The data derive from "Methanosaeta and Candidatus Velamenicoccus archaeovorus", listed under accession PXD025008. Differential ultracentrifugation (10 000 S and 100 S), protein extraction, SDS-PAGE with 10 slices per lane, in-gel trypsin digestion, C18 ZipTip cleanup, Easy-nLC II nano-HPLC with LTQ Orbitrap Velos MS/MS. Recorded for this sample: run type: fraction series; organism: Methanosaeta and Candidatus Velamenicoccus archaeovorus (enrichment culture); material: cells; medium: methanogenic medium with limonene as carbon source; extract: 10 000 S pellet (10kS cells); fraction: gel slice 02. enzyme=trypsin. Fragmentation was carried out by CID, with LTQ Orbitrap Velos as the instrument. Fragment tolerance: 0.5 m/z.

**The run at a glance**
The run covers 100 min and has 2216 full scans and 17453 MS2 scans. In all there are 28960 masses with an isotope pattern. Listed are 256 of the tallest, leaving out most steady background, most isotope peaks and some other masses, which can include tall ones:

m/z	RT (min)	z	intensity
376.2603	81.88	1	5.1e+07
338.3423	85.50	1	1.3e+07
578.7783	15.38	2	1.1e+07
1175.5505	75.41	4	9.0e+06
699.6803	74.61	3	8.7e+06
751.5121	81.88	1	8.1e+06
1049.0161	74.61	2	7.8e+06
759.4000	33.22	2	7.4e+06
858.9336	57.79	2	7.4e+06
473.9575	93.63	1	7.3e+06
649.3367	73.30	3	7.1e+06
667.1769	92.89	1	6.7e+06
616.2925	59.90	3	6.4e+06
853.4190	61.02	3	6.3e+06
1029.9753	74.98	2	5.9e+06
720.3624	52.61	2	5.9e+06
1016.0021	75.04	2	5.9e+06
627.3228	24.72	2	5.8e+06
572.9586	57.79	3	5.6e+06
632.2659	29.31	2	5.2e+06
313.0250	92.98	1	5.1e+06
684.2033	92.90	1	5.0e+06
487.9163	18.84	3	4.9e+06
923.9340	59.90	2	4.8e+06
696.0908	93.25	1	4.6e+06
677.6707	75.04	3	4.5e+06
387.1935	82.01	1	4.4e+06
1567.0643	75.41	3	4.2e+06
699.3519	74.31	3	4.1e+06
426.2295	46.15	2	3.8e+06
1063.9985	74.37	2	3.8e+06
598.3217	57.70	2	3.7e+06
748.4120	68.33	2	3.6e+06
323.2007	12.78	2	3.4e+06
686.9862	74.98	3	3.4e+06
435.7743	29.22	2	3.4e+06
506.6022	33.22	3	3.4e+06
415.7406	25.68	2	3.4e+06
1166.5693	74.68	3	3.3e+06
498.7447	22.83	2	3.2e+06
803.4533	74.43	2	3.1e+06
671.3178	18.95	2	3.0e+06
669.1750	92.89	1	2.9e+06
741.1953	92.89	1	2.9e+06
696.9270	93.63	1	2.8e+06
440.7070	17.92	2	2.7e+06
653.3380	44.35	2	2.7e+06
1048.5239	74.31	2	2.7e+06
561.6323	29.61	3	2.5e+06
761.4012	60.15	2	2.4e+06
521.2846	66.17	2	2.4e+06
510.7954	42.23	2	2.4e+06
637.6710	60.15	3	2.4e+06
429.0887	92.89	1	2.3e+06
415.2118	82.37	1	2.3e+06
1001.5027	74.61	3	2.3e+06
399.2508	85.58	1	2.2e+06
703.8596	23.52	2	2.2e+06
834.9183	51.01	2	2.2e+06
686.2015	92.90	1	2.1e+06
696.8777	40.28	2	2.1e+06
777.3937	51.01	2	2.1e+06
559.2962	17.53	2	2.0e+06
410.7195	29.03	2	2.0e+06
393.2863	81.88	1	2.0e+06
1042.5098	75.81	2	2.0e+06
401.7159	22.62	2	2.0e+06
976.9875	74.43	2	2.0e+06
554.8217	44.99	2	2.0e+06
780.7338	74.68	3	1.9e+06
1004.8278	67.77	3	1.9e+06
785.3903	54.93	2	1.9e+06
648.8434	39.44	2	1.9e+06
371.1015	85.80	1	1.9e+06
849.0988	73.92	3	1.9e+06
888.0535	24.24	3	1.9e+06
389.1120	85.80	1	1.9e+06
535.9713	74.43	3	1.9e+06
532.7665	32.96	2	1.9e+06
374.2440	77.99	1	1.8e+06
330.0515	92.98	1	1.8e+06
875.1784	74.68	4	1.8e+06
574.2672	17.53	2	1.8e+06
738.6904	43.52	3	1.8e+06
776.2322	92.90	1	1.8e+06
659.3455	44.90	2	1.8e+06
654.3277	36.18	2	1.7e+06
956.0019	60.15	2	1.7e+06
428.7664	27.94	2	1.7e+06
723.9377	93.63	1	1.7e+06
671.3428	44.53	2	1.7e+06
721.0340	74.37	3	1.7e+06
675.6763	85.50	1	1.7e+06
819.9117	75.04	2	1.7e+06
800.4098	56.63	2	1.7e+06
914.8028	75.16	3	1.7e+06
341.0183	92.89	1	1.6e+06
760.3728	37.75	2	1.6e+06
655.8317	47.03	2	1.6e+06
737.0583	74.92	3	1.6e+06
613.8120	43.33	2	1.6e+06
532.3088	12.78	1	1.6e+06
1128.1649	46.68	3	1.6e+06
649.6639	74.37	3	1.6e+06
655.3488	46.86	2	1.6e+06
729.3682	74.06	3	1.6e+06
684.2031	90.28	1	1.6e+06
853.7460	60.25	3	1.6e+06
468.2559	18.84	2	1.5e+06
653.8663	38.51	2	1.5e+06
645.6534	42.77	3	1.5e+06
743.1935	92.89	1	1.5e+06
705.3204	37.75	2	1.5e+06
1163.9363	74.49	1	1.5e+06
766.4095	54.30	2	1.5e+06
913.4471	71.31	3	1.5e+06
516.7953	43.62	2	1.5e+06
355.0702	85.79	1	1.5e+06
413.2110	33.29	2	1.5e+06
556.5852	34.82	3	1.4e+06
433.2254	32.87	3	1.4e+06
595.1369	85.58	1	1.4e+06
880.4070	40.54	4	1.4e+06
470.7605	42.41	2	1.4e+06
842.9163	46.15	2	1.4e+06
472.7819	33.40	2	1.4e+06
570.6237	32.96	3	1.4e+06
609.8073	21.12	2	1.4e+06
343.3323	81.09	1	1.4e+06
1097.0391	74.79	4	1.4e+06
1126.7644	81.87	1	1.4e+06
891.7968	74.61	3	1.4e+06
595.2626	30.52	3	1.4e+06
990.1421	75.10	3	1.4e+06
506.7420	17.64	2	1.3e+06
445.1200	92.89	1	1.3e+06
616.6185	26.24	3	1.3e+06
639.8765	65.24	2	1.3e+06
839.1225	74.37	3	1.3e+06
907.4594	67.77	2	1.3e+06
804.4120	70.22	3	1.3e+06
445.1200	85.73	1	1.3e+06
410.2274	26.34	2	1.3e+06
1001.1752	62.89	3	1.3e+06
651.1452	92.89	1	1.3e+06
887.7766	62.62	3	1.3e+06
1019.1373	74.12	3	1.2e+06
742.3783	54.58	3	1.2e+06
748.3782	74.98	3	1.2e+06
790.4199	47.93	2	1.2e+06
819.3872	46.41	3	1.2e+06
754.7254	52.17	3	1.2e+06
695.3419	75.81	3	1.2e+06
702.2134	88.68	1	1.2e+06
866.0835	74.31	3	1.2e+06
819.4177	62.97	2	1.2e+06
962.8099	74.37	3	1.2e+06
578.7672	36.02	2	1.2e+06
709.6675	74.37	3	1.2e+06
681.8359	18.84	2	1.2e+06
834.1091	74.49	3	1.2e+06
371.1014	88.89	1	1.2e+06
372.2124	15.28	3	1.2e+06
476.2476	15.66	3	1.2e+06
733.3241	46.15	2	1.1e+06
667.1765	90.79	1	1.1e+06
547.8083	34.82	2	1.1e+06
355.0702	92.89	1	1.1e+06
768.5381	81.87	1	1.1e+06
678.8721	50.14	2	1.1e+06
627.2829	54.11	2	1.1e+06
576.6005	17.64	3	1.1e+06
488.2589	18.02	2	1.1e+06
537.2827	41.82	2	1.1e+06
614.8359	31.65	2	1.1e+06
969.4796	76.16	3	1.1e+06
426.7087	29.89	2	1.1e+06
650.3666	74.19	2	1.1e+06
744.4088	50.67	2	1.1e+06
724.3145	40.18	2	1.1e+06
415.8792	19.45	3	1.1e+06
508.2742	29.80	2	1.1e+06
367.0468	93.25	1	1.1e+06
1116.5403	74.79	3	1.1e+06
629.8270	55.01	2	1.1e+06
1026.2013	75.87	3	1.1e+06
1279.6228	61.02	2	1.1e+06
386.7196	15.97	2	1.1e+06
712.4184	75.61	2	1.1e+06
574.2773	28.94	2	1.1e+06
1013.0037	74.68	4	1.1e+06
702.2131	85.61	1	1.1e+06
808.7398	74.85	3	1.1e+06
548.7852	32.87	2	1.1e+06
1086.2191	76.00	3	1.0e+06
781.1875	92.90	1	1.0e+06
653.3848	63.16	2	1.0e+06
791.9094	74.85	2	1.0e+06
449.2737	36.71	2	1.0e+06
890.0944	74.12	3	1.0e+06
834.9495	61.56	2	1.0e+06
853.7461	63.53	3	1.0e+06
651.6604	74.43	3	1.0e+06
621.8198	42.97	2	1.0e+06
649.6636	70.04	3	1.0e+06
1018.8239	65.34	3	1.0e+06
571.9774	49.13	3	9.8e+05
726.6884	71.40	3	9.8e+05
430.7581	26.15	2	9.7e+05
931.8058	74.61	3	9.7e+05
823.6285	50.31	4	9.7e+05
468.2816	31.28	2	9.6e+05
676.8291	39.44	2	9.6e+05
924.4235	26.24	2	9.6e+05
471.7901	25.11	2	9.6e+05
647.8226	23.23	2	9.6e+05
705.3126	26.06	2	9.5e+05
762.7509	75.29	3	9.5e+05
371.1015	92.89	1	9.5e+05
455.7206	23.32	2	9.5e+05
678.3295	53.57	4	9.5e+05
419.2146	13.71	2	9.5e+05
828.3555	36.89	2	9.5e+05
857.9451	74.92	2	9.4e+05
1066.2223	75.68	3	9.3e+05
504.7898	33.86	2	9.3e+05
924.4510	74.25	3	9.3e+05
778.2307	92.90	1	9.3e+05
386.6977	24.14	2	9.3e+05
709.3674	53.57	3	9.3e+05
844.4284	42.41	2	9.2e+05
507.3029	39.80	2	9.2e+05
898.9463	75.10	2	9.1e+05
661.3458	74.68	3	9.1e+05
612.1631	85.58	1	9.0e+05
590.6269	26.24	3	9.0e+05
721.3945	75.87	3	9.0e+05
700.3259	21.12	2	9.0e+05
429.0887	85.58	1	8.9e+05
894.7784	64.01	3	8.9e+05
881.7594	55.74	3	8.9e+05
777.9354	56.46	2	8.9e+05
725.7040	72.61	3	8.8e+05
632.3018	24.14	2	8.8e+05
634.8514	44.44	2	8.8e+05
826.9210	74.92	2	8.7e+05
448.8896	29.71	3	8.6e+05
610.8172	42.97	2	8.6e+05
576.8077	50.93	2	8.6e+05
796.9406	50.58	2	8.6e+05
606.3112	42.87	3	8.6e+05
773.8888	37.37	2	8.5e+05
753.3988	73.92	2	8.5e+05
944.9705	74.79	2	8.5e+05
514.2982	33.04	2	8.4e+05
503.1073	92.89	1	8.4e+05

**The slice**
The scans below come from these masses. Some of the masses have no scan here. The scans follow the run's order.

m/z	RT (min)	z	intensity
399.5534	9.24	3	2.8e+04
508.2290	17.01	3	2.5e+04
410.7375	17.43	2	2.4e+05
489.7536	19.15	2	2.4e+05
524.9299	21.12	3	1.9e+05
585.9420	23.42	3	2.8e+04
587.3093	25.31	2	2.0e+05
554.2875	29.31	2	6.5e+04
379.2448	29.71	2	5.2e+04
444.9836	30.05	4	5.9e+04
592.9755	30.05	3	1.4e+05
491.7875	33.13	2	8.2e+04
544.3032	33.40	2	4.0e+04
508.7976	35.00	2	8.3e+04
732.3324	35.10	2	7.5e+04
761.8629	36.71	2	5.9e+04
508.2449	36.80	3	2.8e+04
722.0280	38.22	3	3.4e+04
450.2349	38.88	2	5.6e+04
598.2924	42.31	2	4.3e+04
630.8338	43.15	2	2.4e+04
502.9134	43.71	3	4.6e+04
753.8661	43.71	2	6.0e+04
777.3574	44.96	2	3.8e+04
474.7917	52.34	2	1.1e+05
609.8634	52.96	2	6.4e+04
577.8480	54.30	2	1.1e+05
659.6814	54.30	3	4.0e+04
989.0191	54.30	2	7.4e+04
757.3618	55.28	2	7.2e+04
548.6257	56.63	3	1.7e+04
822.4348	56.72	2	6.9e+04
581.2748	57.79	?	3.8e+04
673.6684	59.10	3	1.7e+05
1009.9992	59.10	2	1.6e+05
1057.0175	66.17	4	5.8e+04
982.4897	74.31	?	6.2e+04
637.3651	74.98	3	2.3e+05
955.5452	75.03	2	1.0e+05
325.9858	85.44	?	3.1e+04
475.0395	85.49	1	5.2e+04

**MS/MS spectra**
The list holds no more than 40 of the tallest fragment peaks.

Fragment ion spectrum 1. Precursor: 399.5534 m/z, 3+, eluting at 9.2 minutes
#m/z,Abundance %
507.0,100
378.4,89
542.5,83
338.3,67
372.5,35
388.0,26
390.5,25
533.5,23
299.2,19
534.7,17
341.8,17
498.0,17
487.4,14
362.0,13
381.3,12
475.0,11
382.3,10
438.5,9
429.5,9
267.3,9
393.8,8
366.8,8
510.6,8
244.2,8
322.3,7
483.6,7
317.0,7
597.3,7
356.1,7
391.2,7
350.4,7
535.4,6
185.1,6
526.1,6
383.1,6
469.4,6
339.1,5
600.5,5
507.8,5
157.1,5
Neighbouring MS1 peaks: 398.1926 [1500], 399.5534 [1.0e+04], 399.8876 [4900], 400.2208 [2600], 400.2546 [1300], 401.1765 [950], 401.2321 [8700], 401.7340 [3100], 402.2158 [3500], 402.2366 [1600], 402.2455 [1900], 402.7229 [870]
Matched peaks:
372.5  y3 +KPK
487.4  y4 +D
600.5  y5 +L
438.5  y7++ +QM(+15.99)
507.0  y8++ +H
338.3  y8+++
542.5  y9++ +A
185.1  b2 +LA
322.3  b3 +H
597.3  b5 +QM(+15.99)
299.2  b5++
526.1  b9++
469.4  y4-H2O
429.5  y7-H2O++
498.0  y8-H2O++
533.5  y9-H2O++
393.8  precursor-H2O+++
Call: LAHQM(+15.99)LDKPK (firm, 99%)

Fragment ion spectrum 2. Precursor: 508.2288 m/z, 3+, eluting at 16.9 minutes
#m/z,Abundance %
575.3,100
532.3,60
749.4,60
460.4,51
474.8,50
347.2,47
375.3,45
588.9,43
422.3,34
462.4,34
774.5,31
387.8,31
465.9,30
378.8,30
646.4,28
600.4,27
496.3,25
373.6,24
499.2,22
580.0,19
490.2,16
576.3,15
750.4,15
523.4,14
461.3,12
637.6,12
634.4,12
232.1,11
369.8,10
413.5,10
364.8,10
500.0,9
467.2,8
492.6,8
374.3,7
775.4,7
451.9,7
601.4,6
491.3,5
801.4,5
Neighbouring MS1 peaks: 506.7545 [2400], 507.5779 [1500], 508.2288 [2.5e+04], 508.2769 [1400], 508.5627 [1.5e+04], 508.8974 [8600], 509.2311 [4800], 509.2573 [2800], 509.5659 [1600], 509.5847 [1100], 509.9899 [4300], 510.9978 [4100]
Matched peaks:
232.1  y2 +GR
347.2  y3 +D
460.4  y4 +I
575.3  y5 +D
749.4  y6 +C(+71.04)
375.3  y6++
462.4  y7++ +C(+71.04)
634.4  y10++ +QDT
499.2  b4
600.4  b5 +T
774.5  b6 +C(+71.04)
387.8  b6++
474.8  b7++ +C(+71.04)
532.3  b8++ +D
588.9  b9++ +I
646.4  b10++ +D
378.8  b6-H2O++
465.9  b7-H2O++
523.4  b8-H2O++
580.0  b9-H2O++
637.6  b10-H2O++
461.3  y4 M+1
500.0  b4 M+1
576.3  y5 M+1
601.4  b5 M+1
750.4  y6 M+1
775.4  b6 M+1
Call: VRQDTC(+71.04)C(+71.04)DIDGR (firm, 99%)

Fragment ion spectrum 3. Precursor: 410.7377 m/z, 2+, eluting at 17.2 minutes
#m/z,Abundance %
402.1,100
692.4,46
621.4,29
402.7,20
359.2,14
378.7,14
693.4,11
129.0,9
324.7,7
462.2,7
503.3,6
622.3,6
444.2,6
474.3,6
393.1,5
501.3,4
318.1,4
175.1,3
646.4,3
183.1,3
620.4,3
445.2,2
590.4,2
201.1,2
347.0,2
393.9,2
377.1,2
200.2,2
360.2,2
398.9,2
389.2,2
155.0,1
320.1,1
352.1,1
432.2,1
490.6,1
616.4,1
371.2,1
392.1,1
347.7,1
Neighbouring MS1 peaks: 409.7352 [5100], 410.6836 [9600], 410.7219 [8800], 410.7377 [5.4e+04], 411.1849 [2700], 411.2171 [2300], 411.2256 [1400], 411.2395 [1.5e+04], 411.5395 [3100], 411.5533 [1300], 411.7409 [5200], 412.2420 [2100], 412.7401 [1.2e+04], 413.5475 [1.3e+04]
Matched peaks:
175.1  y1 +R
359.2  y3 +AI
474.3  y4 +D
621.4  y5 +F
692.4  y6 +A
462.2  b4
646.4  b6 +AI
183.1  b2-NH3
444.2  b4-H2O
402.1  precursor-H2O++
402.7  precursor-NH3++
360.2  y3 M+1
622.3  y5 M+1
693.4  y6 M+1
Call: KAFDAIR (firm, 99%)

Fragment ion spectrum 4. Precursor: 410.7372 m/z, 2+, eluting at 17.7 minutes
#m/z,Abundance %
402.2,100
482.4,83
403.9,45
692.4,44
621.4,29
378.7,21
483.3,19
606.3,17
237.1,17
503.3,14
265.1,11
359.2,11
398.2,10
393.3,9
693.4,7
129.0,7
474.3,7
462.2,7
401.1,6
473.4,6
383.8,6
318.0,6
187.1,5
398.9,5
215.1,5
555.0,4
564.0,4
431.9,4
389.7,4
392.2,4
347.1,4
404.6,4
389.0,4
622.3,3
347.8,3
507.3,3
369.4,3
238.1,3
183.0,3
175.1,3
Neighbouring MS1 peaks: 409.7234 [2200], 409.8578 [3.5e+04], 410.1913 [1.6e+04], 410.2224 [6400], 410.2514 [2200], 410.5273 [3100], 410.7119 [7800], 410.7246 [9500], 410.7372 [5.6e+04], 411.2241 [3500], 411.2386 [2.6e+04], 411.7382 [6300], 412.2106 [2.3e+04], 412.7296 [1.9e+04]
The same precursor as scan 3 and at about the same time. Shared peaks include scan 3's b4, y1, y3, y4, y5 and y6.
Matched peaks:
175.1  y1 +R
359.2  y3 +AI
474.3  y4 +D
621.4  y5 +F
692.4  y6 +A
462.2  b4
183.0  b2-NH3
402.2  precursor-H2O++
622.3  y5 M+1
693.4  y6 M+1
Call: KAFDAIR (firm, 99%)

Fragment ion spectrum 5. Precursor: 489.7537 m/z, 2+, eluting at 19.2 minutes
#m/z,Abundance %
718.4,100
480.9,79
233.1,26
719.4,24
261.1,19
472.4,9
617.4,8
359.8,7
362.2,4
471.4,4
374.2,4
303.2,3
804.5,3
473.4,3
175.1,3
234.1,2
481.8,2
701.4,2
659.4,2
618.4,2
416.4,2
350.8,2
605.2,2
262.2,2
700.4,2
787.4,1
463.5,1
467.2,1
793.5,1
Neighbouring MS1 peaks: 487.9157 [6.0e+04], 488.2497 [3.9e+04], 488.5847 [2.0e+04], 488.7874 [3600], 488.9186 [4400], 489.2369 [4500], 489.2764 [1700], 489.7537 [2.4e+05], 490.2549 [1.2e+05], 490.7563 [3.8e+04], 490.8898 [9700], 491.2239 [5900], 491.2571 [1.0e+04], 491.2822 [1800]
Matched peaks:
175.1  y1 +R
303.2  y2 +Q
374.2  y3 +A
617.4  y5 +EN
718.4  y6 +T
359.8  y6++
261.1  b2 +FI
362.2  b3 +T
605.2  b5 +EN
804.5  b7 +AQ
471.4  y4-NH3
700.4  y6-H2O
701.4  y6-NH3
233.1  a2
480.9  precursor-H2O++
618.4  y5 M+1
719.4  y6 M+1
Call: FITENAQR (firm, 99%)

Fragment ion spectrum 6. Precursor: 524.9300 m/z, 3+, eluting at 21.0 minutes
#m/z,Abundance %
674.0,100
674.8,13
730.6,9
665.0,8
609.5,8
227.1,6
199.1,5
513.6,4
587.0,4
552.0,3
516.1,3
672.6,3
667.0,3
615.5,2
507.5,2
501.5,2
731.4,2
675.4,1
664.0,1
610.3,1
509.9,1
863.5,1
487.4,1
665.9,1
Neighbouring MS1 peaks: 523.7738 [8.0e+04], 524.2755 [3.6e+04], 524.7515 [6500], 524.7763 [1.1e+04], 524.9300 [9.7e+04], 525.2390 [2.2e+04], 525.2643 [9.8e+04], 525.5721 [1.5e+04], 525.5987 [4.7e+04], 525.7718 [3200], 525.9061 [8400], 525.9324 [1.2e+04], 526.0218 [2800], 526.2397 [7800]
Matched peaks:
501.5  y9++
552.0  y10++ +T
674.0  y12++ +ED
730.6  y13++ +I
227.1  b2 +II
665.0  y12-H2O++
199.1  a2
609.5  y11++ or b12-H2O++
Call: IIEDTAQAHGAQYR (good, 90%)

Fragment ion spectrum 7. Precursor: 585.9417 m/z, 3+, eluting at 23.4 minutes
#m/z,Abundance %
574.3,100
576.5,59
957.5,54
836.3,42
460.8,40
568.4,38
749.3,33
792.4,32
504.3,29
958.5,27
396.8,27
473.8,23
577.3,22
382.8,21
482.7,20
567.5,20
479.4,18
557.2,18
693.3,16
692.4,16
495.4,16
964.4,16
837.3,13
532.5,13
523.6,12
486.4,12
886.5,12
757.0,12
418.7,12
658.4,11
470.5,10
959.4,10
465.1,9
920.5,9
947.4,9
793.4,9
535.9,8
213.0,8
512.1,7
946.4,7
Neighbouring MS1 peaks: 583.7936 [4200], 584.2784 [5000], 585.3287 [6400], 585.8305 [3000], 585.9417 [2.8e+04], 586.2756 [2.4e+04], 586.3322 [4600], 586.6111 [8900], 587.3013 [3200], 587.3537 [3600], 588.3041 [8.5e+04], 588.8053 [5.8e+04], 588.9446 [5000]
Matched peaks:
577.3  y5
692.4  y6 +D
749.3  y7 +G
836.3  y8 +S
418.7  y8++
964.4  y9 +Q
482.7  y9++
532.5  y10++ +V
757.0  y14++
693.3  b6
792.4  b7 +V
396.8  b7++
920.5  b8 +Q
460.8  b8++
504.3  b9++ +S
946.4  y9-H2O
947.4  y9-NH3
473.8  y9-H2O++
495.4  b9-H2O++
793.4  b7 M+1
837.3  y8 M+1
Call: DQIHQAVQSGDEETAK (firm, 99%)

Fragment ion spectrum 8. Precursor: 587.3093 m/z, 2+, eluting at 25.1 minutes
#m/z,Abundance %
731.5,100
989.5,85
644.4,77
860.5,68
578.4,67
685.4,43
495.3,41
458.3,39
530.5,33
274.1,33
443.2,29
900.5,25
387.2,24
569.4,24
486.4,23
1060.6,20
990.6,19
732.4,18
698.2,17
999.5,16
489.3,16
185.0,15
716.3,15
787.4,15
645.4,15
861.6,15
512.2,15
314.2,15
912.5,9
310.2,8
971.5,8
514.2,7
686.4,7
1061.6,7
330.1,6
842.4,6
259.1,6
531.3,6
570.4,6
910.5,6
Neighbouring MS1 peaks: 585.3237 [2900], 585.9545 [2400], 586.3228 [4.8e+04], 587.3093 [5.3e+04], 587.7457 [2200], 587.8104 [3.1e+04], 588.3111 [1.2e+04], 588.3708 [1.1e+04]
Matched peaks:
274.1  y2 +VR
387.2  y3 +I
458.3  y4 +A
644.4  y6 +GE
731.5  y7 +S
860.5  y8 +E
989.5  y9 +E
495.3  y9++
1060.6  y10 +A
314.2  b3 +IAE
443.2  b4 +E
716.3  b7 +SGE
787.4  b8 +A
900.5  b9 +I
999.5  b10 +V
842.4  y8-H2O
486.4  y9-H2O++
512.2  b5-H2O
698.2  b7-H2O
569.4  y5-H2O or b6-H2O
578.4  precursor-H2O++
645.4  y6 M+1
732.4  y7 M+1
861.6  y8 M+1
990.6  y9 M+1
1061.6  y10 M+1
Call: IAEESGEAIVR (firm, 99%)

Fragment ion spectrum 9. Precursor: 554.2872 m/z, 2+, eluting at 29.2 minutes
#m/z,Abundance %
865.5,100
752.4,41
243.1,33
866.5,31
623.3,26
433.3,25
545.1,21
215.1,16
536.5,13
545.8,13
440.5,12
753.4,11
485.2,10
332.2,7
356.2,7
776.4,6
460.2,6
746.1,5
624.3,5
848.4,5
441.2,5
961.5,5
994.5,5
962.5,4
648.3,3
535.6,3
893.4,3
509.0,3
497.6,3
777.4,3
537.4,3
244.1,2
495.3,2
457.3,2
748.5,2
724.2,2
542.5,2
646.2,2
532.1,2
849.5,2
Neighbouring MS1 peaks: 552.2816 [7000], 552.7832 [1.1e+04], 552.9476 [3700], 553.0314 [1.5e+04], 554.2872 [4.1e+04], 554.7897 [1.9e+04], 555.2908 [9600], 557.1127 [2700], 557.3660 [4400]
Matched peaks:
332.2  y3 +GQK
460.2  y4 +Q
623.3  y5 +Y
752.4  y6 +E
865.5  y7 +I
433.3  y7++
994.5  y8 +E
243.1  b2 +LE
356.2  b3 +I
485.2  b4 +E
648.3  b5 +Y
776.4  b6 +Q
961.5  b8 +GQ
848.4  y7-NH3
215.1  a2
457.3  a4
748.5  a6
545.1  precursor-H2O++
624.3  y5 M+1
753.4  y6 M+1
777.4  b6 M+1
849.5  y7-NH3 M+1
866.5  y7 M+1
Call: LEIEYQGQK (firm, 99%)

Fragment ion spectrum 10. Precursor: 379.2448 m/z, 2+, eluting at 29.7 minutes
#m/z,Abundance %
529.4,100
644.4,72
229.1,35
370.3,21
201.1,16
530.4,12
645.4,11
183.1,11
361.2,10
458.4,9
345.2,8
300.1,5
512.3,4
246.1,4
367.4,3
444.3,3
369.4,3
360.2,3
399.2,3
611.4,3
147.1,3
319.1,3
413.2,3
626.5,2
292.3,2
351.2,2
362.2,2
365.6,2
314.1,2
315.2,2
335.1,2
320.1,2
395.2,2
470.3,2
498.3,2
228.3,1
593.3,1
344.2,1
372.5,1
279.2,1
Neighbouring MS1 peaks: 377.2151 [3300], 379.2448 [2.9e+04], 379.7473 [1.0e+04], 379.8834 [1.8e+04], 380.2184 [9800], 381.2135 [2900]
Matched peaks:
147.1  y1 +K
246.1  y2 +V
345.2  y3 +V
458.4  y4 +L
529.4  y5 +A
644.4  y6 +D
229.1  b2 +ID
300.1  b3 +A
413.2  b4 +L
611.4  b6 +VV
626.5  y6-H2O
201.1  a2
370.3  precursor-H2O++
530.4  y5 M+1
645.4  y6 M+1
Call: IDALVVK (firm, 99%)

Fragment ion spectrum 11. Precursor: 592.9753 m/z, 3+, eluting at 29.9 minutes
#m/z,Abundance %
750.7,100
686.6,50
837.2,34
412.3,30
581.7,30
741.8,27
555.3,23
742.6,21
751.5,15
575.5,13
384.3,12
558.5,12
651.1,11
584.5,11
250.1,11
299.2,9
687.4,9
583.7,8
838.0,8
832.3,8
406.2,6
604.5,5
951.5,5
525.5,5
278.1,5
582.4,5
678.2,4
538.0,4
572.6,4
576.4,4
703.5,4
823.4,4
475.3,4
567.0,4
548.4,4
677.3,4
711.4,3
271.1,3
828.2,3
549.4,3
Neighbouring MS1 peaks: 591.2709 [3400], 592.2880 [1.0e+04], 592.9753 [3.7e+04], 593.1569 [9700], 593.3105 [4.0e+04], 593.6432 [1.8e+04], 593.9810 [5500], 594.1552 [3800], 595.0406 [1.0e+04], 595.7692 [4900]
Matched peaks:
475.3  y4
604.5  y5 +E
703.5  y6 +V
651.1  y11++
686.6  y12++ +A
750.7  y13++ +Q
555.3  y14+++ +Y
278.1  b2 +NY
406.2  b3 +Q
538.0  b9++
584.5  y10-H2O++
250.1  a2
Call: NYQADPQKEVESLKK (firm, 99%)

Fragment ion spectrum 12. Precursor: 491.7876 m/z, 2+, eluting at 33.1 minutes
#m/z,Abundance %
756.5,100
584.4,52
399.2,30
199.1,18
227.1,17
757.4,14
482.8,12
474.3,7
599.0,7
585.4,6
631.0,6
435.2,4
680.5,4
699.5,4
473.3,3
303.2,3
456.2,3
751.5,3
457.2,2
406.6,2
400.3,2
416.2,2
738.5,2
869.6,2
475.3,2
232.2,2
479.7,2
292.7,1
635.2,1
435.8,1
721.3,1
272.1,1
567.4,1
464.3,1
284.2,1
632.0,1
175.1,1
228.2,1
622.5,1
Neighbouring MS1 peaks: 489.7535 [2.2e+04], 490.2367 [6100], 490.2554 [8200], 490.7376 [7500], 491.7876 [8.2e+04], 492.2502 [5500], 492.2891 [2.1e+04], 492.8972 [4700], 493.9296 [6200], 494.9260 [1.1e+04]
Matched peaks:
232.2  y2 +GR
303.2  y3 +A
584.4  y6 +PAL
699.5  y7 +D
756.5  y8 +G
227.1  b2 +LI
399.2  b4 +GD
680.5  b7 +PAL
751.5  b8 +A
199.1  a2
482.8  precursor-H2O++
400.3  b4 M+1
585.4  y6 M+1
757.4  y8 M+1
Call: LIGDPALAGR (firm, 99%)

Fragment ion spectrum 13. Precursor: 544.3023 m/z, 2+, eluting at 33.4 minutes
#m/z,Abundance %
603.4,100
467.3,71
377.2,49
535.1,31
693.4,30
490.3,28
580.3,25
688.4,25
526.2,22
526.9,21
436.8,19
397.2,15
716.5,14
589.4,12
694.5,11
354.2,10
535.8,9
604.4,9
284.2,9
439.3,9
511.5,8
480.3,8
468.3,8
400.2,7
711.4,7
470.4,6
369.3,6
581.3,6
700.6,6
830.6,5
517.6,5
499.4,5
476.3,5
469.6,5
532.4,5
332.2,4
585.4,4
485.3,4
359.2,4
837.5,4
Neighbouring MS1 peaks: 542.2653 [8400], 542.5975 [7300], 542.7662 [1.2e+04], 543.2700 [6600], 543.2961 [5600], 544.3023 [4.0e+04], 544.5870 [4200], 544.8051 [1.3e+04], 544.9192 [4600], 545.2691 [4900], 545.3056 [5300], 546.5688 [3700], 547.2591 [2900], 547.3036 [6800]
Matched peaks:
377.2  y3 +TEK
490.3  y4 +I
603.4  y5 +L
716.5  y6 +I
830.6  y7 +N
485.3  b5
711.4  b7 +LI
359.2  y3-H2O
585.4  y5-H2O
354.2  b4-H2O
467.3  b5-H2O
580.3  b6-H2O
693.4  b7-H2O
535.1  precursor-H2O++
468.3  b5-H2O M+1
604.4  y5 M+1
694.5  b7-H2O M+1
Call: EGANILITEK (firm, 99%)

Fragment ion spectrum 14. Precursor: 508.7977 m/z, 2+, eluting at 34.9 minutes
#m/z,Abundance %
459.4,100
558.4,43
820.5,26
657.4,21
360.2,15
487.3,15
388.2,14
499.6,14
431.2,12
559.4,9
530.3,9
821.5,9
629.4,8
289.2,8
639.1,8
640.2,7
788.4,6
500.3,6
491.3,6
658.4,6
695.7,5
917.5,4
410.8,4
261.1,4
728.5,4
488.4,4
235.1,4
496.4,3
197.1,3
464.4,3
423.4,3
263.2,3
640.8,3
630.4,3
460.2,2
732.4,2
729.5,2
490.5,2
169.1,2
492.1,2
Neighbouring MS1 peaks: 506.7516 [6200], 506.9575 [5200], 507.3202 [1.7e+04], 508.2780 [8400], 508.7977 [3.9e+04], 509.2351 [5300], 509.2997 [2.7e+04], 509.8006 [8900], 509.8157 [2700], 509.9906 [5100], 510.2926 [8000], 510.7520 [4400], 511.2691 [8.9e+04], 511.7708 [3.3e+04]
Matched peaks:
289.2  y3 +GGR
388.2  y4 +V
487.3  y5 +V
558.4  y6 +A
657.4  y7 +V
820.5  y8 +Y
410.8  y8++
917.5  y9 +P
197.1  b2 +VP
360.2  b3 +Y
530.3  b5 +VA
629.4  b6 +V
728.5  b7 +V
169.1  a2
431.2  a4
459.4  b4 or y9++
499.6  precursor-H2O++
488.4  y5 M+1
559.4  y6 M+1
630.4  b6 M+1
658.4  y7 M+1
729.5  b7 M+1
821.5  y8 M+1
Call: VPYVAVVGGR (firm, 99%)

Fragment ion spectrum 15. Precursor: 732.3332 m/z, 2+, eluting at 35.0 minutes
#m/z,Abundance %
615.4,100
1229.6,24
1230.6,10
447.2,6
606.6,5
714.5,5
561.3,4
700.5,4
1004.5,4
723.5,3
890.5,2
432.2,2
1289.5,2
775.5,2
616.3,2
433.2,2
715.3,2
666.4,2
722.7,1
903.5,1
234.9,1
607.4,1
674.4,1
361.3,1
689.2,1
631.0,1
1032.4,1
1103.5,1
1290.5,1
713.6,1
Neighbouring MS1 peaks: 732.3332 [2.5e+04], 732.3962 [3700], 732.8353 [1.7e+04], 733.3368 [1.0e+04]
Matched peaks:
561.3  y4
890.5  y7 +DTI
1229.6  y10 +PQN
615.4  y10++
1032.4  b9
1103.5  b10 +A
1289.5  b11 +W
723.5  precursor-H2O++
1230.6  y10 M+1
1290.5  b11 M+1
Call: SM(+15.99)PQNDTIEAWR (firm, 99%)

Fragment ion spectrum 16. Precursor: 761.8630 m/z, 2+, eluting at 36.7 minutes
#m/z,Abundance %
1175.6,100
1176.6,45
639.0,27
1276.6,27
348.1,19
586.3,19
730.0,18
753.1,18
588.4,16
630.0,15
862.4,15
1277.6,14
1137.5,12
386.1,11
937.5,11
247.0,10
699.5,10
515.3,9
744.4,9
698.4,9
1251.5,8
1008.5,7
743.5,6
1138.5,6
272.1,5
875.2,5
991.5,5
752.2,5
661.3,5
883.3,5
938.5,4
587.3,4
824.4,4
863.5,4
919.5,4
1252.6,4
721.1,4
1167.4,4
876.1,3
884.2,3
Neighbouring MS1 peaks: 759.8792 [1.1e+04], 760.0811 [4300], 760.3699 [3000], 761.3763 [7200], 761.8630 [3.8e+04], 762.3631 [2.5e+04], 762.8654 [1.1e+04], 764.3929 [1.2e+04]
Matched peaks:
272.1  y2 +PR
386.1  y3 +N
515.3  y4 +E
586.3  y5 +A
699.5  y6 +L
862.4  y7 +Y
991.5  y8 +E
1175.6  y10 +PS
588.4  y10++
1276.6  y11 +T
639.0  y11++
247.0  b2 +M(+15.99)V
348.1  b3 +T
661.3  b6 +PSE
824.4  b7 +Y
937.5  b8 +L
1008.5  b9 +A
1137.5  b10 +E
1251.5  b11 +N
630.0  y11-H2O++
919.5  b8-H2O
753.1  precursor-H2O++
587.3  y5 M+1
863.5  y7 M+1
938.5  b8 M+1
1138.5  b10 M+1
1176.6  y10 M+1
1252.6  b11 M+1
1277.6  y11 M+1
Call: M(+15.99)VTPSEYLAENPR (firm, 99%)

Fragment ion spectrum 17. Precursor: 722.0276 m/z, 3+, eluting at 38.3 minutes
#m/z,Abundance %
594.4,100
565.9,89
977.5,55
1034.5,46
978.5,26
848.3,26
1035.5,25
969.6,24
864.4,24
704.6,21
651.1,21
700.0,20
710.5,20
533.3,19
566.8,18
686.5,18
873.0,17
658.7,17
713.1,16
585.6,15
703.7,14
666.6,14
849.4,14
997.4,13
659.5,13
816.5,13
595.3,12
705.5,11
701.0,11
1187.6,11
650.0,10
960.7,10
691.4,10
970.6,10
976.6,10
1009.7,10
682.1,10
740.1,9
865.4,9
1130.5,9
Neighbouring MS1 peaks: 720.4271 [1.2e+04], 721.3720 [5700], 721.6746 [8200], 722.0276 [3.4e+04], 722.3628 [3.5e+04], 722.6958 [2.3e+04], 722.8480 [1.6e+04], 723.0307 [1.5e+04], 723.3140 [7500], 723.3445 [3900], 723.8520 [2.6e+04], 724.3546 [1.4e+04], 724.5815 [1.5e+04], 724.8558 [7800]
Matched peaks:
533.3  y4
848.3  y7 +EGE
976.6  y8 +Q
1130.5  y10 +PG
565.9  y10++
1187.6  y11 +G
594.4  y11++
651.1  y12++ +L
686.5  y13++ +A
969.6  y18++
864.4  b8
977.5  b9 +L
1034.5  b10 +G
816.5  b16++
873.0  b17++ +L
1009.7  b19++ +C(+71.04)V
849.4  y7 M+1
865.4  b8 M+1
978.5  b9 M+1
1035.5  b10 M+1
Call: IIDEHGQALGPGQEGELC(+71.04)VK (firm, 99%)

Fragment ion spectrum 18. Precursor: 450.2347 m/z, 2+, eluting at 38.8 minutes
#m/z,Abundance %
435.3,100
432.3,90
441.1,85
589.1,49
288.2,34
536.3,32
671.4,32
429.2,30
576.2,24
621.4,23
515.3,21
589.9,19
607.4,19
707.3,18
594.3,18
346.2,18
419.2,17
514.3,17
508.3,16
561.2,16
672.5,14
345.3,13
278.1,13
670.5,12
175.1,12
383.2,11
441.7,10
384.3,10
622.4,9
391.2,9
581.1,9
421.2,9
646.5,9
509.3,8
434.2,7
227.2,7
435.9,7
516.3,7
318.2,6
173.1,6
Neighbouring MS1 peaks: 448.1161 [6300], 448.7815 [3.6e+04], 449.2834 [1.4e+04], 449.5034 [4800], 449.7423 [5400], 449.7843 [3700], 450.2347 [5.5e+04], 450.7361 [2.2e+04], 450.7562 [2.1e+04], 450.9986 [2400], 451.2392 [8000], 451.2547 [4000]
Matched peaks:
175.1  y1 +R
288.2  y2 +L
435.3  y3 +F
536.3  y4 +T
607.4  y5 +A
346.2  b3-H2O
594.3  b5-H2O
707.3  b6-H2O
441.1  precursor-H2O++
Call: EYATFLR (good, 95%)

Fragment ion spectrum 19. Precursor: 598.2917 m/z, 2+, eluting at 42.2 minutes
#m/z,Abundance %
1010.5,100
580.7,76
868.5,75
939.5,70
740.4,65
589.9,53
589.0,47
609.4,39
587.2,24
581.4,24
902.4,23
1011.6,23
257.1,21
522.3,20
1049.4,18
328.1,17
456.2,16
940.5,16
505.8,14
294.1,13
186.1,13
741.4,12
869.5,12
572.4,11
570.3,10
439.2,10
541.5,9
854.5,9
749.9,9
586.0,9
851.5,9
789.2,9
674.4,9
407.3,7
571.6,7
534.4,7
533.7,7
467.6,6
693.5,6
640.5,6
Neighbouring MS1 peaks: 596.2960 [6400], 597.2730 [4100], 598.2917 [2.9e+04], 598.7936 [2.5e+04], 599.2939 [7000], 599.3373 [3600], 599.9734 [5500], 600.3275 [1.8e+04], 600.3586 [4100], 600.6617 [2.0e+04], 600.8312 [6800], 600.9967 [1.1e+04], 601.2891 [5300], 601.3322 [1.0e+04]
Matched peaks:
294.1  y2 +FK
407.3  y3 +I
522.3  y4 +D
609.4  y5 +S
740.4  y6 +M
868.5  y7 +Q
939.5  y8 +A
1010.5  y9 +A
505.8  y9++
186.1  b2 +GQ
257.1  b3 +A
328.1  b4 +A
456.2  b5 +Q
587.2  b6 +M
674.4  b7 +S
789.2  b8 +D
902.4  b9 +I
1049.4  b10 +F
439.2  b5-NH3
589.0  precursor-H2O++
741.4  y6 M+1
869.5  y7 M+1
940.5  y8 M+1
1011.6  y9 M+1
Call: GQAAQMSDIFK (firm, 99%)

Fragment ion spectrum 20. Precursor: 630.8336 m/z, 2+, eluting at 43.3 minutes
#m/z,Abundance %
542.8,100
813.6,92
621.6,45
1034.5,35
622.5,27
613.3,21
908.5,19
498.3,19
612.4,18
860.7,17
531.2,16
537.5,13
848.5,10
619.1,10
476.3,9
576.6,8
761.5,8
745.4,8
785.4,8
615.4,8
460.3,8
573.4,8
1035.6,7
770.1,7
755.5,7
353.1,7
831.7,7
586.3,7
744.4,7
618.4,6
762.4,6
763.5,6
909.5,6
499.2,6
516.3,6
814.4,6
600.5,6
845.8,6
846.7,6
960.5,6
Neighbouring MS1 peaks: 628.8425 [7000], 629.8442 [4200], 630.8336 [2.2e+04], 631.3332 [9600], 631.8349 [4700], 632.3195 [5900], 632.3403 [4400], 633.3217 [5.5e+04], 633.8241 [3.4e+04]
Matched peaks:
476.3  y4
761.5  y7 +DAV
848.5  y8 +S
460.3  y9++ +A
1034.5  y10 +D
615.4  b6
785.4  b8 +AV
744.4  y7-NH3
621.6  precursor-H2O++
1035.6  y10 M+1
Call: IIDASDAVMVAR (firm, 99%)

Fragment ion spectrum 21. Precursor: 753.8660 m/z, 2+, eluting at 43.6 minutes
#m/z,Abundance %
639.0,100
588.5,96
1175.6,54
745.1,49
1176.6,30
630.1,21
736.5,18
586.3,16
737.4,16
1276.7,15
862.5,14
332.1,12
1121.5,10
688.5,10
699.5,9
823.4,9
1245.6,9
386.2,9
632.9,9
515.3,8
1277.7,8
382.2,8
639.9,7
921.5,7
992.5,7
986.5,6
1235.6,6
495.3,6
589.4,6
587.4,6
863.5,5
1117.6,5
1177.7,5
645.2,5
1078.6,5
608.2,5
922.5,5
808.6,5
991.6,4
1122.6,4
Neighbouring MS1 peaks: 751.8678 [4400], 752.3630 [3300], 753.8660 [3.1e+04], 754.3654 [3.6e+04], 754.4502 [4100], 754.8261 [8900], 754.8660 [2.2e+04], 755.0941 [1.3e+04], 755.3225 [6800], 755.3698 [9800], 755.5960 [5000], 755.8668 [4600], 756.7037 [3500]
Against scan 16, the neutral mass is about 15.99 Da lighter. Recurring here: scan 16's y5, y6, y7, y8, y10, y10++, y11 and y11++. Shifted by that mass: scan 16's b3 to 332.1, b6 to 645.2, b7 to 808.6, b8 to 921.5, b9 to 992.5.
Matched peaks:
386.2  y3 +NPR
515.3  y4 +E
586.3  y5 +A
699.5  y6 +L
862.5  y7 +Y
991.6  y8 +E
1078.6  y9 +S
1175.6  y10 +P
588.5  y10++
1276.7  y11 +T
639.0  y11++
688.5  y12++ +V
332.1  b3 +MVT
645.2  b6 +PSE
808.6  b7 +Y
921.5  b8 +L
992.5  b9 +A
1121.5  b10 +E
1235.6  b11 +N
630.1  y11-H2O++
745.1  precursor-H2O++
587.4  y5 M+1
863.5  y7 M+1
922.5  b8 M+1
1122.6  b10 M+1
1176.6  y10 M+1
1277.7  y11 M+1
Call: MVTPSEYLAENPR (firm, 99%)

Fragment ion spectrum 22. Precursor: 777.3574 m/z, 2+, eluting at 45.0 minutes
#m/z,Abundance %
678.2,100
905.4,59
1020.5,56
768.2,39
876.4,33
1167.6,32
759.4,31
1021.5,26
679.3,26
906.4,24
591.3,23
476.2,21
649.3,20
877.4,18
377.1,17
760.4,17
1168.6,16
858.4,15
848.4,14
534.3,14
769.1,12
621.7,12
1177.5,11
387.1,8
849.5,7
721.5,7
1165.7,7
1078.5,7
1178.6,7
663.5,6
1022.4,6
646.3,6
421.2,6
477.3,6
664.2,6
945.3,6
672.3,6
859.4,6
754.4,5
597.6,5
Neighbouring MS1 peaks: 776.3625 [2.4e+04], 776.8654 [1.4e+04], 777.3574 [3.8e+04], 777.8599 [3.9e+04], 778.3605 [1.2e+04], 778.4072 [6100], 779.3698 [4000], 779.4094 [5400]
Matched peaks:
377.1  y3 +SDR
476.2  y4 +V
591.3  y5 +D
678.2  y6 +S
848.4  y8 +AV
905.4  y9 +G
1020.5  y10 +D
1167.6  y11 +F
387.1  b4
534.3  b5 +F
649.3  b6 +D
876.4  b9 +GAV
1078.5  b11 +SD
1177.5  b12 +V
858.4  b9-H2O
759.4  b8-H2O or y7-H2O
768.2  precursor-H2O++
477.3  y4 M+1
679.3  y6 M+1
849.5  y8 M+1
877.4  b9 M+1
906.4  y9 M+1
1021.5  y10 M+1
1168.6  y11 M+1
1178.6  b12 M+1
Call: ISDAFDGAVSDVSDR (firm, 99%)

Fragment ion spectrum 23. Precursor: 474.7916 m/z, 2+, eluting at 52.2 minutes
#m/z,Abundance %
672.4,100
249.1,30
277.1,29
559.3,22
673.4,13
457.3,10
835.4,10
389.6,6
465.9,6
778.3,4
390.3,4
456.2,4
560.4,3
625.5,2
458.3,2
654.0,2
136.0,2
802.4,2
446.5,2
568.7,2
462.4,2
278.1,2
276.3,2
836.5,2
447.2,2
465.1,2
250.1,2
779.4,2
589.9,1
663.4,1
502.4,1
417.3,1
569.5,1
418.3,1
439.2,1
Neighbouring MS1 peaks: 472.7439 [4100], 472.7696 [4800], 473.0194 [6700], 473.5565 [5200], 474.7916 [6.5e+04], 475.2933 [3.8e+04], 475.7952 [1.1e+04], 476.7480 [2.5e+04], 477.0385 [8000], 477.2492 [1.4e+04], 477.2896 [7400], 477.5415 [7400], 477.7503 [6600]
Matched peaks:
559.3  y5
672.4  y6 +L
835.4  y7 +Y
277.1  b2 +IY
390.3  b3 +L
447.2  b4 +G
560.4  b5 +L
802.4  b7 +LE
249.1  a2
465.9  precursor-H2O++
136.0  Y immonium
836.5  y7 M+1
Call: IYLGLLEK (firm, 99%)

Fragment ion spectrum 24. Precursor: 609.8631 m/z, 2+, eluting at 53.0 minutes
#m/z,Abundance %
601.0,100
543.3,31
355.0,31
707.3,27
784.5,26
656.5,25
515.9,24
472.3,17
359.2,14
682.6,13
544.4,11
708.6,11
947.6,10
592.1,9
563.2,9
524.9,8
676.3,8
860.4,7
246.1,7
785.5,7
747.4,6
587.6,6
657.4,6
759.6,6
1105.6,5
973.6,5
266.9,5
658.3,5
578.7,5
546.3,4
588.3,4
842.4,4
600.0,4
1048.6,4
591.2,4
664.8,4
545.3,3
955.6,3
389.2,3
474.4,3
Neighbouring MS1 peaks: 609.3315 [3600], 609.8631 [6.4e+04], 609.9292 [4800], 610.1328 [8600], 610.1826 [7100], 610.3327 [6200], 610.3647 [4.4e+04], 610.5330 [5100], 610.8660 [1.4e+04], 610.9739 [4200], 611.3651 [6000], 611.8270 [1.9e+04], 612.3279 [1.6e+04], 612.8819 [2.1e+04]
Matched peaks:
246.1  y2 +AR
359.2  y3 +L
472.3  y4 +L
543.3  y5 +A
656.5  y6 +I
784.5  y7 +Q
947.6  y8 +Y
474.4  y8++
1048.6  y9 +T
524.9  y9++
1105.6  y10 +G
563.2  b5
676.3  b6 +I
747.4  b7 +A
860.4  b8 +L
973.6  b9 +L
515.9  y9-H2O++
546.3  b5-NH3
842.4  b8-H2O
955.6  b9-H2O
601.0  precursor-H2O++
544.4  y5 M+1
657.4  y6 M+1
785.5  y7 M+1
Call: IGTYQIALLAR (firm, 99%)

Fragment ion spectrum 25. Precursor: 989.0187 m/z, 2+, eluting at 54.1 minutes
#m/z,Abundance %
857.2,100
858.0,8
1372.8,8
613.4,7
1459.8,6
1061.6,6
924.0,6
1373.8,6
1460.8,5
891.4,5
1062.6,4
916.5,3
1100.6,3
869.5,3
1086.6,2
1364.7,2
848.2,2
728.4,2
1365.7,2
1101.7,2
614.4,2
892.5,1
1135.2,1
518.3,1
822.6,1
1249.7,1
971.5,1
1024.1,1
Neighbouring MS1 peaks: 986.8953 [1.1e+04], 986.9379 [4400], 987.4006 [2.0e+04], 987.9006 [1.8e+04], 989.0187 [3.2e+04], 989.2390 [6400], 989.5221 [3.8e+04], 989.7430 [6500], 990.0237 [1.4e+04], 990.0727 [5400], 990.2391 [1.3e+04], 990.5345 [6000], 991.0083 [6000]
Matched peaks:
613.4  y6
728.4  y7 +D
891.4  y8 +Y
1061.6  y10 +AV
1372.8  y13 +PTI
1459.8  y14 +S
857.2  y17++ +PGV
518.3  b5
916.5  b9
1086.6  b11 +AV
1249.7  b12 +Y
1364.7  b13 +D
848.2  y17-H2O++
614.4  y6 M+1
892.5  y8 M+1
1062.6  y10 M+1
1365.7  b13 M+1
1373.8  y13 M+1
1460.8  y14 M+1
Call: TYPGVSPTIAVYDPQGALK (good, 90%)

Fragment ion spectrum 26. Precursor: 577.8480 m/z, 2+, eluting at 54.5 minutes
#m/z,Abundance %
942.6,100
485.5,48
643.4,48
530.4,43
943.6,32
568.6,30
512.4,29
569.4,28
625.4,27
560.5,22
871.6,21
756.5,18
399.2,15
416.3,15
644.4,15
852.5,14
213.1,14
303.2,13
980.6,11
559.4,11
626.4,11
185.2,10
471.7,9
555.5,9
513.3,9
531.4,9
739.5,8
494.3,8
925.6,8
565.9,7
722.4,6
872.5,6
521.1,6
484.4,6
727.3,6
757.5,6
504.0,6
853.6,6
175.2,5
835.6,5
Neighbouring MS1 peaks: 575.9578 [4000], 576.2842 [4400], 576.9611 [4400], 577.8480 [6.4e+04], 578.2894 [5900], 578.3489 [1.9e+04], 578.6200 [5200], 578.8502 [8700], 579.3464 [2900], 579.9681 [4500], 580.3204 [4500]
Matched peaks:
175.2  y1 +R
303.2  y2 +Q
416.3  y3 +L
530.4  y4 +N
643.4  y5 +L
756.5  y6 +L
871.6  y7 +D
942.6  y8 +A
471.7  y8++
213.1  b2 +IV
399.2  b4 +AD
625.4  b6 +LL
739.5  b7 +N
852.5  b8 +L
980.6  b9 +Q
925.6  y8-NH3
494.3  b5-H2O
722.4  b7-NH3
835.6  b8-NH3
185.2  a2
484.4  a5
512.4  b5 or y4-H2O
568.6  precursor-H2O++
531.4  y4 M+1
644.4  y5 M+1
757.5  y6 M+1
872.5  y7 M+1
943.6  y8 M+1
Call: IVADLLNLQR (firm, 99%)

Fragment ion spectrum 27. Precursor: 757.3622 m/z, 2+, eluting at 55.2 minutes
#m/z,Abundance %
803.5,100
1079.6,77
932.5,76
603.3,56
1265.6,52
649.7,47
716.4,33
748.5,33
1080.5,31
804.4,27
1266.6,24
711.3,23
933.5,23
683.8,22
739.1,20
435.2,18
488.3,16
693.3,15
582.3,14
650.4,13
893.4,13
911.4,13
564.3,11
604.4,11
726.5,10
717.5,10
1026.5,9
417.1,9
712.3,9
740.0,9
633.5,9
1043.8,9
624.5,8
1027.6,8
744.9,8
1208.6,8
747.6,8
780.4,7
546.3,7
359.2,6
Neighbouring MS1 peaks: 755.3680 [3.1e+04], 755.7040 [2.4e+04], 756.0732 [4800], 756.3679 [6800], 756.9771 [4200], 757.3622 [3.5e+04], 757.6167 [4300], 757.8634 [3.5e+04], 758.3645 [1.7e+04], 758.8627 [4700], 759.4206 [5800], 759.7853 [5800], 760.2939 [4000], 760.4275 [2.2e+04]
Matched peaks:
359.2  y3 +IAR
488.3  y4 +E
603.3  y5 +D
716.4  y6 +I
803.5  y7 +S
932.5  y8 +E
1079.6  y9 +F
1208.6  y10 +E
1265.6  y11 +G
633.5  y11++
683.8  y12++ +T
435.2  b4
582.3  b5 +F
711.3  b6 +E
911.4  b8 +SI
1026.5  b9 +D
624.5  y11-H2O++
417.1  b4-H2O
564.3  b5-H2O
693.3  b6-H2O
780.4  b7-H2O
893.4  b8-H2O
748.5  precursor-H2O++
604.4  y5 M+1
712.3  b6 M+1
717.5  y6 M+1
804.4  y7 M+1
933.5  y8 M+1
1080.5  y9 M+1
1266.6  y11 M+1
Call: FTGEFESIDEIAR (firm, 99%)

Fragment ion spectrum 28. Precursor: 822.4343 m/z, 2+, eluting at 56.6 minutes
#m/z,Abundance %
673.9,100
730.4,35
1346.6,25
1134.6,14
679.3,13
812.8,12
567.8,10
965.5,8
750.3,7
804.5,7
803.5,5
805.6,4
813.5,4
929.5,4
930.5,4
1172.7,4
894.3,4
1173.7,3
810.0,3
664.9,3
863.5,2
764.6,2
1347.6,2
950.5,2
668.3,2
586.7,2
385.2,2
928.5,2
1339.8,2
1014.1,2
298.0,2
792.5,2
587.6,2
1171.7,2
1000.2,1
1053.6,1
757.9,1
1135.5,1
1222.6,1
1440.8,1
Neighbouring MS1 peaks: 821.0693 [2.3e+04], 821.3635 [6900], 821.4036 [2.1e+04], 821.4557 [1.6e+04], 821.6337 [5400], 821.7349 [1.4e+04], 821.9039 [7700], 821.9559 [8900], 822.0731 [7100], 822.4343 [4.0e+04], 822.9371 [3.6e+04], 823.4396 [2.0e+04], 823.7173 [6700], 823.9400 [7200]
Matched peaks:
679.3  y6
750.3  y7 +A
863.5  y8 +L
950.5  y9 +S
1134.6  y11 +PS
567.8  y11++
1346.6  y13 +PD
673.9  y13++
730.4  y14++ +L
894.3  b9
965.5  b10 +A
1440.8  b14
664.9  y13-H2O++
813.5  precursor-H2O++
1135.5  y11 M+1
1347.6  y13 M+1
Call: AILPDPSSLAPNYTGK (firm, 99%)

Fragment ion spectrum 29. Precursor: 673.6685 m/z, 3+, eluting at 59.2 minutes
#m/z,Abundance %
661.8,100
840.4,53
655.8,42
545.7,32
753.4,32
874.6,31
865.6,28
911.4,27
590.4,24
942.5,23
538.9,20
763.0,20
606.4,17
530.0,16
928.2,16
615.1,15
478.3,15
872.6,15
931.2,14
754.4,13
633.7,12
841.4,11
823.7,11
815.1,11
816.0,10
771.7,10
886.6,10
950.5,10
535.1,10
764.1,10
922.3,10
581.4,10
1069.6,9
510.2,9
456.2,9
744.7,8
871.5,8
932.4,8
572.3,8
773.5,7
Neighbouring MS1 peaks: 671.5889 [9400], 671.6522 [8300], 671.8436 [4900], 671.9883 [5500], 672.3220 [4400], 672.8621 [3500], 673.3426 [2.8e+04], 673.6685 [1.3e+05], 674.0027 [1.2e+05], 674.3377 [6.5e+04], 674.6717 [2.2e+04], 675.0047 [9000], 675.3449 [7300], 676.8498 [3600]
Matched peaks:
478.3  y4
606.4  y5 +Q
753.4  y6 +F
840.4  y7 +S
911.4  y8 +A
1069.6  y10 +SA
773.5  y14++
874.6  y16++ +TT
931.2  y17++ +L
950.5  b9
590.4  b12++ +SAA
771.7  b15++ +SFQ
886.6  b17++ +ET
545.7  b11-H2O++
581.4  b12-H2O++
456.2  b5-H2O or y8++
754.4  y6 M+1
841.4  y7 M+1
Call: ASLTTESFISAASFQETTK (firm, 99%)

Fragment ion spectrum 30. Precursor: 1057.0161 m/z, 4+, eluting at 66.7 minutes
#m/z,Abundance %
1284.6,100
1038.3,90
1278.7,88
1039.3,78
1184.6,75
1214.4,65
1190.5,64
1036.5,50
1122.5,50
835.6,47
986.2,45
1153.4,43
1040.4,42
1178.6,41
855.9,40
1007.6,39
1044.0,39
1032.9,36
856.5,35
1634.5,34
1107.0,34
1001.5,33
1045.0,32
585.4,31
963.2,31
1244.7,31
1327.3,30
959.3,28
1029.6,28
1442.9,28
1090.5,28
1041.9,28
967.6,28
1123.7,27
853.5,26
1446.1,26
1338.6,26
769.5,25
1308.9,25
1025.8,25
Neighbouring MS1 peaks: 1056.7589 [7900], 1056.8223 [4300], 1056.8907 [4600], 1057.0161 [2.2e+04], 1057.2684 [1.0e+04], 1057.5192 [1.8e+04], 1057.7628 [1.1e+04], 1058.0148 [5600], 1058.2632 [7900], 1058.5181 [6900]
Matched peaks: -
Call: none found

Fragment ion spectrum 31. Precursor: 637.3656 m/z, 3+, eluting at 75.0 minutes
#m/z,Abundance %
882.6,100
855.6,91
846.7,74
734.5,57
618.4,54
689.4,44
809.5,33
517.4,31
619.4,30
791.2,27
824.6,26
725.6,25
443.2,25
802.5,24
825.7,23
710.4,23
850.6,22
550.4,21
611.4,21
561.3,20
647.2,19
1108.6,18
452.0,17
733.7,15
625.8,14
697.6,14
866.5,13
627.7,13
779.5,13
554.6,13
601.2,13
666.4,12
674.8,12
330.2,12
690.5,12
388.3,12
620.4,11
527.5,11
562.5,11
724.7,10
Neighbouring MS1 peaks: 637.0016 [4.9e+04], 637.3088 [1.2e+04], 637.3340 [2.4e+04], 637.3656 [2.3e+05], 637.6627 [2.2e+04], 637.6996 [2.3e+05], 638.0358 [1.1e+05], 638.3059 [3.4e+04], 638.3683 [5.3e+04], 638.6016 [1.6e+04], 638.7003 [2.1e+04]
Matched peaks:
388.3  y3 +QIK
517.4  y4 +E
618.4  y5 +T
689.4  y6 +A
802.5  y7 +I
601.2  y11++
734.5  y14++ +PAV
791.2  y15++ +I
855.6  y16++ +E
330.2  b3 +SLE
443.2  b4 +I
710.4  b7 +PAV
809.5  b8 +V
866.5  b9 +G
1108.6  b11 +LE
647.2  b13++ +IA
697.6  b14++ +T
882.6  b17++ +EQI
725.6  y14-H2O++
846.7  y16-H2O++
611.4  b6 or b12++
690.5  y6 M+1
Call: SLEIPAVVGLEIATEQIK (firm, 99%)

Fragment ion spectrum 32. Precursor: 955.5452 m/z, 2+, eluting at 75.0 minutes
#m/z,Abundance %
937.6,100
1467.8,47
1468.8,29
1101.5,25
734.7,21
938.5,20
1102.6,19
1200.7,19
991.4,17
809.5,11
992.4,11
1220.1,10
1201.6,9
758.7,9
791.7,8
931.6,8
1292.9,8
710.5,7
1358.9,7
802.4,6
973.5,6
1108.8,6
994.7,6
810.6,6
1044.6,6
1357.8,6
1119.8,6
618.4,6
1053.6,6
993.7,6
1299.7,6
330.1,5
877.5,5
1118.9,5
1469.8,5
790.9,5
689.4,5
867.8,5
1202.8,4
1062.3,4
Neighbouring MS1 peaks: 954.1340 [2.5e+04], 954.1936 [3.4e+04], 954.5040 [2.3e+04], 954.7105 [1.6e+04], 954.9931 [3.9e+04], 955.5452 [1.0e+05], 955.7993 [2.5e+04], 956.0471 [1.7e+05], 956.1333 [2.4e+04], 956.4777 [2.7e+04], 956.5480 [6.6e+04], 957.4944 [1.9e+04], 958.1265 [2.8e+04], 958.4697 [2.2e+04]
The same neutral mass as scan 31, in a different charge state and at about the same time. Recurring here: scan 31's b7, b8, b11, y5, y6, y7, y14++ and y15++.
Matched peaks:
618.4  y5
689.4  y6 +A
802.4  y7 +I
931.6  y8 +E
1044.6  y9 +L
1101.5  y10 +G
1200.7  y11 +V
1299.7  y12 +V
1467.8  y14 +PA
734.7  y14++
790.9  y15++ +I
330.1  b3 +SLE
710.5  b7
809.5  b8 +V
1108.8  b11 +GLE
1292.9  b13 +IA
810.6  b8 M+1
1102.6  y10 M+1
1201.6  y11 M+1
1468.8  y14 M+1
Call: SLEIPAVVGLEIATEQIK (firm, 99%)

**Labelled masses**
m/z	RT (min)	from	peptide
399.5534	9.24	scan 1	LAHQM(+15.99)LDKPK
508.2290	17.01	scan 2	VRQDTC(+71.04)C(+71.04)DIDGR
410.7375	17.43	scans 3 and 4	KAFDAIR
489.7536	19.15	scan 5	FITENAQR
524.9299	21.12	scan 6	IIEDTAQAHGAQYR
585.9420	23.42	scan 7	DQIHQAVQSGDEETAK
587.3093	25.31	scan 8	IAEESGEAIVR
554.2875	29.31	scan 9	LEIEYQGQK
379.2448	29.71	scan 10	IDALVVK
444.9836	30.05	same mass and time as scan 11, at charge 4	NYQADPQKEVESLKK
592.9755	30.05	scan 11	NYQADPQKEVESLKK
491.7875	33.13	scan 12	LIGDPALAGR
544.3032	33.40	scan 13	EGANILITEK
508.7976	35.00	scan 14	VPYVAVVGGR
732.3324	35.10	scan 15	SM(+15.99)PQNDTIEAWR
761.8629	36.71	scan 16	M(+15.99)VTPSEYLAENPR
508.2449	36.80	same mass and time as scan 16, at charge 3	M(+15.99)VTPSEYLAENPR
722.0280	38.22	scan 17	IIDEHGQALGPGQEGELC(+71.04)VK
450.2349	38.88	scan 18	EYATFLR
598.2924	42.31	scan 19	GQAAQMSDIFK
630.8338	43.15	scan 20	IIDASDAVMVAR
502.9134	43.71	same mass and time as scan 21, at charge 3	MVTPSEYLAENPR
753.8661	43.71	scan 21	MVTPSEYLAENPR
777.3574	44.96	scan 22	ISDAFDGAVSDVSDR
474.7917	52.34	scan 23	IYLGLLEK
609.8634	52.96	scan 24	IGTYQIALLAR
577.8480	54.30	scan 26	IVADLLNLQR
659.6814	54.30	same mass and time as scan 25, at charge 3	TYPGVSPTIAVYDPQGALK
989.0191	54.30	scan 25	TYPGVSPTIAVYDPQGALK
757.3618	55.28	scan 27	FTGEFESIDEIAR
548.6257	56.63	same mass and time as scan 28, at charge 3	AILPDPSSLAPNYTGK
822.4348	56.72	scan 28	AILPDPSSLAPNYTGK
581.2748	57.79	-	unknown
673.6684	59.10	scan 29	ASLTTESFISAASFQETTK
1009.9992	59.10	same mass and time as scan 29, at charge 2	ASLTTESFISAASFQETTK
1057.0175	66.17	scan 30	unknown
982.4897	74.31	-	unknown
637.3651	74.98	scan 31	SLEIPAVVGLEIATEQIK
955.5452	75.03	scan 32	SLEIPAVVGLEIATEQIK
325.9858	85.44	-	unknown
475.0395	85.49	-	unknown